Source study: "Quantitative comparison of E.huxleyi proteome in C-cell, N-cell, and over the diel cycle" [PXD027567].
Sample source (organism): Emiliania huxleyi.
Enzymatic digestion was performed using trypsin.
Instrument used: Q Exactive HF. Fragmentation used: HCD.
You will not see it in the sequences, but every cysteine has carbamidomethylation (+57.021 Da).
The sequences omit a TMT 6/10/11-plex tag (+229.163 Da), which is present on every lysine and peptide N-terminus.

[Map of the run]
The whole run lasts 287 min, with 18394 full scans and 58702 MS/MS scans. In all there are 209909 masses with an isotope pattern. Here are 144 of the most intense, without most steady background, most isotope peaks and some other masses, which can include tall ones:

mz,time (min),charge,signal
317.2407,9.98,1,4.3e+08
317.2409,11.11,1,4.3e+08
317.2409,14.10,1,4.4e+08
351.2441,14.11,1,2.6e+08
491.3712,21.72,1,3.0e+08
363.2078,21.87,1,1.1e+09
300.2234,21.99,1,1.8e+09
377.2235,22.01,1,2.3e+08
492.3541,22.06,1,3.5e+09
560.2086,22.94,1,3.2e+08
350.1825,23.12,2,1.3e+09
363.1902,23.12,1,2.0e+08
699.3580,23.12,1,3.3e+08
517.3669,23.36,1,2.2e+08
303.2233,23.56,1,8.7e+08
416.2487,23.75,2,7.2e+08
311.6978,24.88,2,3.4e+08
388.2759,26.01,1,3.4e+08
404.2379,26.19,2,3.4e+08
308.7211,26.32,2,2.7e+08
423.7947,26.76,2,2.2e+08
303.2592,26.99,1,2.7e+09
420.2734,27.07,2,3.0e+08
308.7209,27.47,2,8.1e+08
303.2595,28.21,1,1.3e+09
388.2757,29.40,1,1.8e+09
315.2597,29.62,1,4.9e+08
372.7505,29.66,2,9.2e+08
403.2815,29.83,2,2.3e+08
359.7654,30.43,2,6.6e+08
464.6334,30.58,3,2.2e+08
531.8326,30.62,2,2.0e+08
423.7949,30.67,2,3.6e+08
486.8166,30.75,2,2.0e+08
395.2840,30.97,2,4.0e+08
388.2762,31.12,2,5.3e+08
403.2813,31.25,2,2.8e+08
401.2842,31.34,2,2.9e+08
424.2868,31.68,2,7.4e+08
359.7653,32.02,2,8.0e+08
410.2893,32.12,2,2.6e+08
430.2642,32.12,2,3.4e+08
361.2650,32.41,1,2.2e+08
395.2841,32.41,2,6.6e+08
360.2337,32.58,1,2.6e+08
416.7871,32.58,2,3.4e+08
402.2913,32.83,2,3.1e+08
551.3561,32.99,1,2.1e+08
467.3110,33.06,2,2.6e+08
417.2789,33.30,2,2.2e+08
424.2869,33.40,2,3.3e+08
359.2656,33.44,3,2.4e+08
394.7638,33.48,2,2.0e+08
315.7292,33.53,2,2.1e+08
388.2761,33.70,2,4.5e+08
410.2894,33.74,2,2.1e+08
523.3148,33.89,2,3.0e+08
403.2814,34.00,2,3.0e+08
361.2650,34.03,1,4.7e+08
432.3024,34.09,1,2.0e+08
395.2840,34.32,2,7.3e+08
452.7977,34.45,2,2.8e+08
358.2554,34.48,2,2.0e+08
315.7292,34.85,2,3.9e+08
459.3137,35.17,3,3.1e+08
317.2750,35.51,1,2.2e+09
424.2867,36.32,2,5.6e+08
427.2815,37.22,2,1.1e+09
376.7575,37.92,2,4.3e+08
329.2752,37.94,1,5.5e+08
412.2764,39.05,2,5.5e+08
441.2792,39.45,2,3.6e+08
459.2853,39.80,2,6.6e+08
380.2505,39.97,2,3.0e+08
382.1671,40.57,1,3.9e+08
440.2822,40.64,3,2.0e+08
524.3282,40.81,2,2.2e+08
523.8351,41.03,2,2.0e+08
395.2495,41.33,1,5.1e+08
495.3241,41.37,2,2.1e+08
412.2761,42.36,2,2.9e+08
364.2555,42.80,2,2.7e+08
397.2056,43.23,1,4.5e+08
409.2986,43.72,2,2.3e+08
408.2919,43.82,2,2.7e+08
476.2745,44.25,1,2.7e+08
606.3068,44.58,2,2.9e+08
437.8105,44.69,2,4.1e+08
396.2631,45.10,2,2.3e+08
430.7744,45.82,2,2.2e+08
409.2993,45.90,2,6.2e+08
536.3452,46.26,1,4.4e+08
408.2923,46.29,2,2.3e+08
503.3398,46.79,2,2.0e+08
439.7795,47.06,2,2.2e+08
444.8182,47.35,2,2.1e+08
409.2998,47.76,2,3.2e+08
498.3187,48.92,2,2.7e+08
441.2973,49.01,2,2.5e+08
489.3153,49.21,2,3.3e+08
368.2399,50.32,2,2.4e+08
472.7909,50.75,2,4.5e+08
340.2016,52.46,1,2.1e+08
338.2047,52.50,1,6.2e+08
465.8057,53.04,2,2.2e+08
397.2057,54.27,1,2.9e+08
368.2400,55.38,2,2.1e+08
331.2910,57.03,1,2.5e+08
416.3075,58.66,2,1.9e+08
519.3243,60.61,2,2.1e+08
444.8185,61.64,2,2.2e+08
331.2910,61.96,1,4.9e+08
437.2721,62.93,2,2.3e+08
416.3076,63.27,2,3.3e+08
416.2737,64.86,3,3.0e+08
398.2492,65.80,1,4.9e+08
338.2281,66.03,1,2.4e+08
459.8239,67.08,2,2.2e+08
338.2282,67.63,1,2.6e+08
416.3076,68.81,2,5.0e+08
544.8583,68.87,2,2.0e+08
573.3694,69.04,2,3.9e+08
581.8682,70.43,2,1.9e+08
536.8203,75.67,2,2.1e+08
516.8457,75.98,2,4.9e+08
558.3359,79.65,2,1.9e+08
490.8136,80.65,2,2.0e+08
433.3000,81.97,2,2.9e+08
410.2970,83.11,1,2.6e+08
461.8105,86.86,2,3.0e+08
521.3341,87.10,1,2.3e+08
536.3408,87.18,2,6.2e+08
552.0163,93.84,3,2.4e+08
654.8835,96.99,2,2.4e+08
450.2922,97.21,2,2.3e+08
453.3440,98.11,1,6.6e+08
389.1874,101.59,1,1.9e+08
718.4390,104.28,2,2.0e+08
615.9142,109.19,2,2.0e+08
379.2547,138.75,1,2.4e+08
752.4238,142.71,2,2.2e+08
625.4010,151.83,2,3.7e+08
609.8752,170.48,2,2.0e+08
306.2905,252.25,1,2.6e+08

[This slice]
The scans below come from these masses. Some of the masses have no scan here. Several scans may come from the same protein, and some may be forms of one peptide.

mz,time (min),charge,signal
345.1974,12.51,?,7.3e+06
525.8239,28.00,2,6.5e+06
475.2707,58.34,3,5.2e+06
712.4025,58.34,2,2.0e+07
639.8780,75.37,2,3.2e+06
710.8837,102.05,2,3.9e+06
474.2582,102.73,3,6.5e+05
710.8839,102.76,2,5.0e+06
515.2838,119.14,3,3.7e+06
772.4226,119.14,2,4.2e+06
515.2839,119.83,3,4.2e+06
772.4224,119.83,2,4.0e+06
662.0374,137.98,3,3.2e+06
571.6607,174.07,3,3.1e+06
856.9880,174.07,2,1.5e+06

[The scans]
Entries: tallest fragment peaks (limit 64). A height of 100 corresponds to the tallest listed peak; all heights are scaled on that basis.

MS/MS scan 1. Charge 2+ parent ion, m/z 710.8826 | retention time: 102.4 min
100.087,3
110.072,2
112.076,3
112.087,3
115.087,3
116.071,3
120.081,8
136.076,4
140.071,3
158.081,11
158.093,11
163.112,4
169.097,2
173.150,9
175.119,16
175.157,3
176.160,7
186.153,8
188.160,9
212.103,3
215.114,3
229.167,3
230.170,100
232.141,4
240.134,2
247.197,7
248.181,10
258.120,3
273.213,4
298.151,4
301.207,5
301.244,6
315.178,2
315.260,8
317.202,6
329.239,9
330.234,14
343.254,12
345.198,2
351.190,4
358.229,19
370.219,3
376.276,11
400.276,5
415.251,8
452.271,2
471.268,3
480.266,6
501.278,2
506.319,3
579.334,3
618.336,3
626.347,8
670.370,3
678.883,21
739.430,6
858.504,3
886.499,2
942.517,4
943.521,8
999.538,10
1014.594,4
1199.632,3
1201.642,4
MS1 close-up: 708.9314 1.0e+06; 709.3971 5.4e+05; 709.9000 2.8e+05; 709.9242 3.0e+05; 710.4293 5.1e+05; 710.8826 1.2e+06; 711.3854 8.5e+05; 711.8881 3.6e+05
Top candidate: QGPNLFGVM(ox)GR [0.99]
Source protein: Cytochrome c domain-containing protein (EHUX00137_LOCUS45500, A0A7S3TWG8)
Peak labels:
112.087 imm. R-NH3
120.081 imm. F
158.093 y1-NH3
175.119 y1
215.114 y2-NH3
230.170 cleaved tag
232.141 y2
315.178 y3-CH4SO
330.234 a1
358.229 b1
415.251 b2
471.268 y5-CH4SO
618.336 y6-CH4SO
626.347 b4
678.883 precursor-CH4SO++
739.430 b5
858.504 a6
886.499 b6
942.517 y9-CH4SO
943.521 b7
999.538 y10-CH4SO

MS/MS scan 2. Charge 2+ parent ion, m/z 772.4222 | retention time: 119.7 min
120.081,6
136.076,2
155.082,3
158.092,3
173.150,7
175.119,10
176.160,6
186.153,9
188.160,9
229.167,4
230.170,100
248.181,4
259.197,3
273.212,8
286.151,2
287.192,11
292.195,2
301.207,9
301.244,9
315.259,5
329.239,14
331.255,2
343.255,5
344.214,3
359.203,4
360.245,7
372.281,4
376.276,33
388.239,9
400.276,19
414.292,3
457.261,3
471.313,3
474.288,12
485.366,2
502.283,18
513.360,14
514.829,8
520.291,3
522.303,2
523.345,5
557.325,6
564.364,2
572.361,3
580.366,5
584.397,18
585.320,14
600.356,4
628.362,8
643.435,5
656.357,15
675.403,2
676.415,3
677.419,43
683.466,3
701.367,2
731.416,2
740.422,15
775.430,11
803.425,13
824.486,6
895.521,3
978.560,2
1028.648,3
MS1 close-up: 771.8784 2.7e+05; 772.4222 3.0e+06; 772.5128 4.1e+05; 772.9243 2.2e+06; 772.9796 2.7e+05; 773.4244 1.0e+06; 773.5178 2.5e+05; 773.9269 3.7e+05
Top candidate: GTNM(ox)AFPGFK [0.99]
Source protein: Cytochrome c domain-containing protein (EHUX00137_LOCUS45500, A0A7S3TWG8)
Peak labels:
120.081 imm. F
230.170 cleaved tag
259.197 a1
287.192 b1
360.245 a2
376.276 y1
388.239 b2
474.288 a3
502.283 b3
523.345 y2
580.366 y3
585.320 b4-CH4SO
656.357 b5-CH4SO
677.419 y4
740.422 precursor-CH4SO++
803.425 b6-CH4SO
824.486 y5
895.521 y6
978.560 y7-CH4SO

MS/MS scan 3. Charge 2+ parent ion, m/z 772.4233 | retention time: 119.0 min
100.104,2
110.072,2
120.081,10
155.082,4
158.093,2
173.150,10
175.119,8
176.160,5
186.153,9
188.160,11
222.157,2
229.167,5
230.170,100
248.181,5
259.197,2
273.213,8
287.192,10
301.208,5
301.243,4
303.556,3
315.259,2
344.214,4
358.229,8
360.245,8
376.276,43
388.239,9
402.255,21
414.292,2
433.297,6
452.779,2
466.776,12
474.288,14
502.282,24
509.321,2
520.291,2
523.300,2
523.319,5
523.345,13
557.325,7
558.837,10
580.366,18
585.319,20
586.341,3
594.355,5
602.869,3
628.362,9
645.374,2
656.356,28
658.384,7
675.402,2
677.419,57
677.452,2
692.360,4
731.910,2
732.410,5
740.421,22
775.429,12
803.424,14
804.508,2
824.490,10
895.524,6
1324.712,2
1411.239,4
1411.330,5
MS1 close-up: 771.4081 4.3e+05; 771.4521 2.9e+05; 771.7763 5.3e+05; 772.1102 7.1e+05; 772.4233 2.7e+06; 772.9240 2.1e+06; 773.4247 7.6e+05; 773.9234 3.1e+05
Same precursor as scan 2. Recurring here: scan 2's b2, b3, y1, y2, y3, y4, y5 and y6.
Top candidate: GTNM(ox)AFPGFK [0.99]
Source protein: Cytochrome c domain-containing protein (EHUX00137_LOCUS45500, A0A7S3TWG8)
Peak labels:
120.081 imm. F
230.170 cleaved tag
259.197 a1
287.192 b1
360.245 a2
376.276 y1
388.239 b2
474.288 a3
502.282 b3
523.345 y2
580.366 y3
585.319 b4-CH4SO
656.356 b5-CH4SO
677.419 y4
740.421 precursor-CH4SO++
803.424 b6-CH4SO
824.490 y5
895.524 y6

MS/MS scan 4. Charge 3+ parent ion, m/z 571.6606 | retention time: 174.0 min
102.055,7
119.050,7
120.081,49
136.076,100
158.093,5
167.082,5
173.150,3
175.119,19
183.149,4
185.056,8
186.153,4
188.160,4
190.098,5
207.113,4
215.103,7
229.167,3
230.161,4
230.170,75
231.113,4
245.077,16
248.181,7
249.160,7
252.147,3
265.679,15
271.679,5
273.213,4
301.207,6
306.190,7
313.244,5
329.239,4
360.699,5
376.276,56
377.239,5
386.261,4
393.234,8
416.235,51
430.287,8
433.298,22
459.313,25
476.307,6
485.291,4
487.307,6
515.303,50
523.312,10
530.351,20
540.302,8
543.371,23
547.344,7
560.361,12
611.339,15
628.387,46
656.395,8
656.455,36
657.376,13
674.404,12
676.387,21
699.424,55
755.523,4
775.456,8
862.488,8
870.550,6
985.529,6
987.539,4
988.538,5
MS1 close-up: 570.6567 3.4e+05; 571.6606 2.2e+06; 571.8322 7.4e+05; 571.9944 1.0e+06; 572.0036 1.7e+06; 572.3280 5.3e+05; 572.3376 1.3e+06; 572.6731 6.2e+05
Top candidate: ADVIAYLNTM(ox)K [0.99]
Source protein: Cytochrome c domain-containing protein (EHUX00137_LOCUS45500, A0A7S3TWG8)
Peak labels:
136.076 imm. Y
215.103 int. DV
230.170 cleaved tag
273.213 a1
301.207 b1
360.699 y4-H2O++
376.276 y1
416.235 b2
459.313 y2-CH4SO
487.307 a3
515.303 b3
523.312 y2
560.361 y3-CH4SO
628.387 b4
674.404 y4-CH4SO
699.424 b5
862.488 b6

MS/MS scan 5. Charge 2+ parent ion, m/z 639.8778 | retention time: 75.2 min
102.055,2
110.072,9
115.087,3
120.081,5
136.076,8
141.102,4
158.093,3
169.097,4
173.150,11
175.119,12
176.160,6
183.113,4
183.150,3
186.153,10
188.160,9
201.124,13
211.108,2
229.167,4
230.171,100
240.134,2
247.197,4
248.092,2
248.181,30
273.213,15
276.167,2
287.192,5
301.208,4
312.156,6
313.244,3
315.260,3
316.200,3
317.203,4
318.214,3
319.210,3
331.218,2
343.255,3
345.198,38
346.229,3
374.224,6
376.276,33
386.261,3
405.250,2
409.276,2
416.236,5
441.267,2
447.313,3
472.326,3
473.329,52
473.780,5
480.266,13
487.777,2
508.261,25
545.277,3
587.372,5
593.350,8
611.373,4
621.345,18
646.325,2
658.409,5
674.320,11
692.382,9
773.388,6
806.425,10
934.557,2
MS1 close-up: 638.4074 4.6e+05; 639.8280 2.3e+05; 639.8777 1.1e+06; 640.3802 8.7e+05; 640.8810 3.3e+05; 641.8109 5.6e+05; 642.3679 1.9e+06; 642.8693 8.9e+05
Top candidate: DYLANPK [0.50] / DYIANPK [0.50]
I/L variants: identical fragment masses.
Source protein: Cytochrome c domain-containing protein (EHUX00137_LOCUS45500, A0A7S3TWG8)
Peak labels for the leading candidate:
136.076 imm. Y
230.171 cleaved tag
317.203 a1
345.198 b1
376.276 y1
473.329 y2
480.266 a2
508.261 b2
587.372 y3
593.350 a3
621.345 b3
658.409 y4
692.382 b4
806.425 b5
934.557 y6

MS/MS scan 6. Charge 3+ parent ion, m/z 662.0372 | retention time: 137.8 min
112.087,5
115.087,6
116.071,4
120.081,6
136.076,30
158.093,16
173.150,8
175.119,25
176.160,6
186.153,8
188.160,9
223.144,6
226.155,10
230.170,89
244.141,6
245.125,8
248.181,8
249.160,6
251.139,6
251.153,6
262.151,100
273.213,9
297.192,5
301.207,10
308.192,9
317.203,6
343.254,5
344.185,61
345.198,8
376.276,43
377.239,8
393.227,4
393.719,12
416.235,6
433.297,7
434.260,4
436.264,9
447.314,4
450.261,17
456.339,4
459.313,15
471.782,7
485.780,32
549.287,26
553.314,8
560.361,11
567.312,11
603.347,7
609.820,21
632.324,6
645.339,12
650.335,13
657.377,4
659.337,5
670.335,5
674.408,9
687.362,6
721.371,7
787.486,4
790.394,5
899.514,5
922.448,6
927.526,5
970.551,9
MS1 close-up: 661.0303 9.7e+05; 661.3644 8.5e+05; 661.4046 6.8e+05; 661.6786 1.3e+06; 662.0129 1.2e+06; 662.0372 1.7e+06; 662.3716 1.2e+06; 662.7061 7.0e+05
Compared with scan 4, the neutral mass is about 271.13 Da heavier. The peaks in common include scan 4's y1. Shifted by that mass: scan 4's b2 to 687.362 (b4 here), b4 to 899.514 (b6 here), b5 to 970.551 (b7 here).
Top candidate: DRADVIAYLNTM(ox)K [0.99]
Source protein: Cytochrome c domain-containing protein (EHUX00137_LOCUS45500, A0A7S3TWG8)
Peak labels:
112.087 imm. R-NH3
136.076 imm. Y
230.170 cleaved tag
251.153 b2++
317.203 a1
344.185 b4++
345.198 b1
376.276 y1
393.719 b5++
450.261 b6++
459.313 y2-CH4SO
485.780 b7++
560.361 y3-CH4SO
567.312 b8++
670.335 b4-NH3
674.408 y4-CH4SO
687.362 b4
721.371 y4-NH3
787.486 y5-CH4SO
899.514 b6
970.551 b7

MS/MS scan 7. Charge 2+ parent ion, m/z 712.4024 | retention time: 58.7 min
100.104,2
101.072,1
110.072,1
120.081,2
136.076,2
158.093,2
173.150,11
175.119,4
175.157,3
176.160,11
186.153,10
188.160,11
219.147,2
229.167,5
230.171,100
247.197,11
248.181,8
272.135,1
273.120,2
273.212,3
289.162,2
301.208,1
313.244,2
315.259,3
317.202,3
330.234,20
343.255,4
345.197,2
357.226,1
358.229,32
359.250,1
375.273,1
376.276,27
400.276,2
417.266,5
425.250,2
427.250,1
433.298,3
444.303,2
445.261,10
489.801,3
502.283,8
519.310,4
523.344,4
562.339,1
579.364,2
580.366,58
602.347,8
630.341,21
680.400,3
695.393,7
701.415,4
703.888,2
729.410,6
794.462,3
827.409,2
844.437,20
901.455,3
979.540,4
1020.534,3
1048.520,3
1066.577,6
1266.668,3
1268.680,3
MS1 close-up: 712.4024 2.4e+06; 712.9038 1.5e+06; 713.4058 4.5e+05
Top candidate: QSGQVDGFK [0.99]
Source protein: Cytochrome c domain-containing protein (EHUX00137_LOCUS45500, A0A7S3TWG8)
Peak labels:
101.072 imm. Q
120.081 imm. F
230.171 cleaved tag
273.120 int. SGQ
330.234 a1
358.229 b1
359.250 y1-NH3
376.276 y1
417.266 a2
427.250 b2-H2O
445.261 b2
502.283 b3
523.344 y2
580.366 y3
602.347 a4
630.341 b4
695.393 y4
701.415 a5
703.888 precursor-NH3++
729.410 b5
794.462 y5
827.409 b6-NH3
844.437 b6
901.455 b7
979.540 y7
1020.534 a8
1048.520 b8
1066.577 y8

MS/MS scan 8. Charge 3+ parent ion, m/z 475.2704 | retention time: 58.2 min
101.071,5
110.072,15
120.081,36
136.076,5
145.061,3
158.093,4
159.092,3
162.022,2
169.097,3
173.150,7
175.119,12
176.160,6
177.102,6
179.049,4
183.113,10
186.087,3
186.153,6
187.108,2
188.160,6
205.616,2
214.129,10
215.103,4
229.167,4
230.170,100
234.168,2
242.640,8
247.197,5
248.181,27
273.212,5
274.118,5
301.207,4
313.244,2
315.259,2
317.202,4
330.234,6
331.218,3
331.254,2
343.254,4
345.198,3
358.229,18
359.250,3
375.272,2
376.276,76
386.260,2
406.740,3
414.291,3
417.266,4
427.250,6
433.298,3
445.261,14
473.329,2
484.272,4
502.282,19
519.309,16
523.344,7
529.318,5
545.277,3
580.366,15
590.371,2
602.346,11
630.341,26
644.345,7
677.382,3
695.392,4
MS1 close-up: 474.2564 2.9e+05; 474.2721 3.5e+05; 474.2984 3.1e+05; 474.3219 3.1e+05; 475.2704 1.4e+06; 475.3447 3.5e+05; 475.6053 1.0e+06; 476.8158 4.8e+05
The same neutral mass as scan 7, in a different charge state and at about the same time. Shared peaks include that scan's b1, b2, b3, b4, y1, y2, y3 and y4.
Top candidate: QSGQVDGFK [0.99]
Source protein: Cytochrome c domain-containing protein (EHUX00137_LOCUS45500, A0A7S3TWG8)
Peak labels:
101.071 imm. Q
120.081 imm. F
145.061 int. SG
158.093 int. GQ-CO
186.087 int. GQ
187.108 int. VD-CO
215.103 int. VD
230.170 cleaved tag
330.234 a1
358.229 b1
359.250 y1-NH3
376.276 y1
417.266 a2
427.250 b2-H2O
445.261 b2
484.272 b3-H2O
502.282 b3
523.344 y2
580.366 y3
602.346 a4
630.341 b4
677.382 y4-H2O
695.392 y4

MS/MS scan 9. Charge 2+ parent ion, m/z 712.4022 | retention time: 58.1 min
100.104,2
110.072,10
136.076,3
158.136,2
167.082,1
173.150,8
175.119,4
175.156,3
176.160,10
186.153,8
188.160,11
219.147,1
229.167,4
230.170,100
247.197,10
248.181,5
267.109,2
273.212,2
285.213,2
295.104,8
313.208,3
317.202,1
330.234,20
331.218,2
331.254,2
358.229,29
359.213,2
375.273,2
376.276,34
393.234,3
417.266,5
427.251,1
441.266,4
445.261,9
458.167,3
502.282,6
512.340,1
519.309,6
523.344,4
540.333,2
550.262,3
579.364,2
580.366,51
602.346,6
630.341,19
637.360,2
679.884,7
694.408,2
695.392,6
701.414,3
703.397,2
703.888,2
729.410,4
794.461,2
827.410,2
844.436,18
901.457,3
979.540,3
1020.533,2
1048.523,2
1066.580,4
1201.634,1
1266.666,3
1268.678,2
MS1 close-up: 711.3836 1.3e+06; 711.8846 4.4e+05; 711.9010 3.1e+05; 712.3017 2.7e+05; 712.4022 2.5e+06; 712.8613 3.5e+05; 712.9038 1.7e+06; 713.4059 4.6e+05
The same precursor as scan 7. Recurring here: scan 7's b8, y1, y2, y3, y4, y5, y7 and y8.
Top candidate: QSGQVDGFK [0.99]
Source protein: Cytochrome c domain-containing protein (EHUX00137_LOCUS45500, A0A7S3TWG8)
Peak labels:
230.170 cleaved tag
330.234 a1
358.229 b1
376.276 y1
417.266 a2
427.251 b2-H2O
445.261 b2
502.282 b3
523.344 y2
580.366 y3
602.346 a4
630.341 b4
695.392 y4
701.414 a5
703.397 precursor-H2O++
703.888 precursor-NH3++
729.410 b5
794.461 y5
827.410 b6-NH3
844.436 b6
901.457 b7
979.540 y7
1020.533 a8
1048.523 b8
1066.580 y8

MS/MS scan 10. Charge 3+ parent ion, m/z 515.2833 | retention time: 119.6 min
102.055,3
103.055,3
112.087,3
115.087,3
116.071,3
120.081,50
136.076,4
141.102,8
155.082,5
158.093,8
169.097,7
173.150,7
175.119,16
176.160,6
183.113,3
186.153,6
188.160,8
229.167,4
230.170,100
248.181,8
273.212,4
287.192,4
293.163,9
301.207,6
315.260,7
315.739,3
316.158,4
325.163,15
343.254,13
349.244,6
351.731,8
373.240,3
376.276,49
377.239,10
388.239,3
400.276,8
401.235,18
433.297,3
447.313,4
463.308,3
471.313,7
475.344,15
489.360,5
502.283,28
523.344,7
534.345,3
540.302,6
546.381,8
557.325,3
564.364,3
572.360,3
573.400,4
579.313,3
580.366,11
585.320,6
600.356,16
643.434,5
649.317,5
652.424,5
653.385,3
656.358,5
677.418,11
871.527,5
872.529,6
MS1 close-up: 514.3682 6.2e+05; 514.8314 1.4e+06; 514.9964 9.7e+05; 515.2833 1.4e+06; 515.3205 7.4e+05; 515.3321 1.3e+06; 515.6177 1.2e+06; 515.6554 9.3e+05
Same neutral mass as scan 2, at another charge and at about the same time. Shared peaks include scan 2's b1, b2, b3, y1, y2, y3 and y4.
Top candidate: GTNM(ox)AFPGFK [0.99]
Source protein: Cytochrome c domain-containing protein (EHUX00137_LOCUS45500, A0A7S3TWG8)
Peak labels:
120.081 imm. F
230.170 cleaved tag
287.192 b1
376.276 y1
388.239 b2
502.283 b3
523.344 y2
580.366 y3
585.320 b4-CH4SO
649.317 b4
656.358 b5-CH4SO
677.418 y4

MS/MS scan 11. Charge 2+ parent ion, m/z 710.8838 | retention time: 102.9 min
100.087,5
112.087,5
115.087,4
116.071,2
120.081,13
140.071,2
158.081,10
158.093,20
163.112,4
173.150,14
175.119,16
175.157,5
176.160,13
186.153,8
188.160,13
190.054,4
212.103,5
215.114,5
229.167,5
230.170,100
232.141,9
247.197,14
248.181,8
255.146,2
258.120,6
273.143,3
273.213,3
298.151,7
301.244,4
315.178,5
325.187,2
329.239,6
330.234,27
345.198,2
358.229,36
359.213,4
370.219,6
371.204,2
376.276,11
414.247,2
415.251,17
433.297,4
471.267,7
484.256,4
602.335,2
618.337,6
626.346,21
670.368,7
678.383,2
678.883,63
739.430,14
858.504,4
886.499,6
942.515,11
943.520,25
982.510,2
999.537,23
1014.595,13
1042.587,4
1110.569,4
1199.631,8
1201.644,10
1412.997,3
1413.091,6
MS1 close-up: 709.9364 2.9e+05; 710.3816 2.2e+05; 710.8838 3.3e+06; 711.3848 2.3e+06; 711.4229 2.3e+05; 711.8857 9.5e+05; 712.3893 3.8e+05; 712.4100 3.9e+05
Same precursor as scan 1. Shared peaks include scan 1's b1, b2, b4, b5, b6, b7, y1 and y2.
Top candidate: QGPNLFGVM(ox)GR [0.99]
Source protein: Cytochrome c domain-containing protein (EHUX00137_LOCUS45500, A0A7S3TWG8)
Peak labels:
112.087 imm. R-NH3
120.081 imm. F
158.093 y1-NH3
175.119 y1
215.114 y2-NH3
230.170 cleaved tag
232.141 y2
315.178 y3-CH4SO
325.187 int. PNL
330.234 a1
358.229 b1
414.247 y4-CH4SO
415.251 b2
471.267 y5-CH4SO
618.337 y6-CH4SO
626.346 b4
678.883 precursor-CH4SO++
739.430 b5
858.504 a6
886.499 b6
942.515 y9-CH4SO
943.520 b7
999.537 y10-CH4SO
1014.595 a8
1042.587 b8

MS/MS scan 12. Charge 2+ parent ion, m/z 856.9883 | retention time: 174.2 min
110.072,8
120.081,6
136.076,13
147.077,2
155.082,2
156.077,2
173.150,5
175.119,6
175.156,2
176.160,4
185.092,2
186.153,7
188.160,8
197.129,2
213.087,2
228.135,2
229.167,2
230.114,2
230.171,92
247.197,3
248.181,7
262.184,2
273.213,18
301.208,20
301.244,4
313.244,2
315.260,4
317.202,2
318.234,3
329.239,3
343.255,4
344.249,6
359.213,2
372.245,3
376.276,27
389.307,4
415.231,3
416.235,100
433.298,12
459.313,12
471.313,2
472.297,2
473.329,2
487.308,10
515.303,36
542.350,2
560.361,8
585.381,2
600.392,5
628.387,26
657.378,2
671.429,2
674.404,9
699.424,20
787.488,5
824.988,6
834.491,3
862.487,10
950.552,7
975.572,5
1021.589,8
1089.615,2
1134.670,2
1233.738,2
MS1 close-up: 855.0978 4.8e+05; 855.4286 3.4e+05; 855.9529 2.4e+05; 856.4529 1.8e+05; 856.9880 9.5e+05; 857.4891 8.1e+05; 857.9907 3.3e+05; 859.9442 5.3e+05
The same neutral mass as scan 4, in a different charge state and at about the same time. Recurring here: that scan's b1, b2, b3, b4, b5, b6 and y1.
Top candidate: ADVIAYLNTM(ox)K [0.99]
Source protein: Cytochrome c domain-containing protein (EHUX00137_LOCUS45500, A0A7S3TWG8)
Peak labels:
136.076 imm. Y
228.135 int. LN
230.171 cleaved tag
273.213 a1
301.208 b1
376.276 y1
416.235 b2
459.313 y2-CH4SO
487.308 a3
515.303 b3
560.361 y3-CH4SO
600.392 a4
628.387 b4
671.429 a5
674.404 y4-CH4SO
699.424 b5
787.488 y5-CH4SO
824.988 precursor-CH4SO++
834.491 a6
862.487 b6
950.552 y6-CH4SO
975.572 b7
1021.589 y7-CH4SO
1089.615 b8
1134.670 y8-CH4SO
1233.738 y9-CH4SO

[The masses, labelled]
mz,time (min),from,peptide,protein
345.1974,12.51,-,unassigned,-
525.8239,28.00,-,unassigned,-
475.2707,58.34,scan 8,QSGQVDGFK,Cytochrome c domain-containing protein (A0A7S3TWG8)
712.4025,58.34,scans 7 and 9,QSGQVDGFK,Cytochrome c domain-containing protein (A0A7S3TWG8)
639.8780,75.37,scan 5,DYLANPK (I or L uncertain),Cytochrome c domain-containing protein (A0A7S3TWG8)
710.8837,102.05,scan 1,QGPNLFGVM(ox)GR,Cytochrome c domain-containing protein (A0A7S3TWG8)
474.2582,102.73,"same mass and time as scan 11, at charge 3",QGPNLFGVM(ox)GR,Cytochrome c domain-containing protein (A0A7S3TWG8)
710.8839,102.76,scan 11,QGPNLFGVM(ox)GR,Cytochrome c domain-containing protein (A0A7S3TWG8)
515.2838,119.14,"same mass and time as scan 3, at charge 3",GTNM(ox)AFPGFK,Cytochrome c domain-containing protein (A0A7S3TWG8)
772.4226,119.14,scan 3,GTNM(ox)AFPGFK,Cytochrome c domain-containing protein (A0A7S3TWG8)
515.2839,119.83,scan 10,GTNM(ox)AFPGFK,Cytochrome c domain-containing protein (A0A7S3TWG8)
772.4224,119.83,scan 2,GTNM(ox)AFPGFK,Cytochrome c domain-containing protein (A0A7S3TWG8)
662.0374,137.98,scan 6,DRADVIAYLNTM(ox)K,Cytochrome c domain-containing protein (A0A7S3TWG8)
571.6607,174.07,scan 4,ADVIAYLNTM(ox)K,Cytochrome c domain-containing protein (A0A7S3TWG8)
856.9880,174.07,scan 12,ADVIAYLNTM(ox)K,Cytochrome c domain-containing protein (A0A7S3TWG8)

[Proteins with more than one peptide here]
- Scans 1, 2, 3, 4, 5, 6, 7, 8, 9, 10, 11 and 12: 6 peptides of Cytochrome c domain-containing protein (EHUX00137_LOCUS45500, A0A7S3TWG8). These scans cover residues 123-142, 161-167, 172-181 and 185-197 of its 197 residues.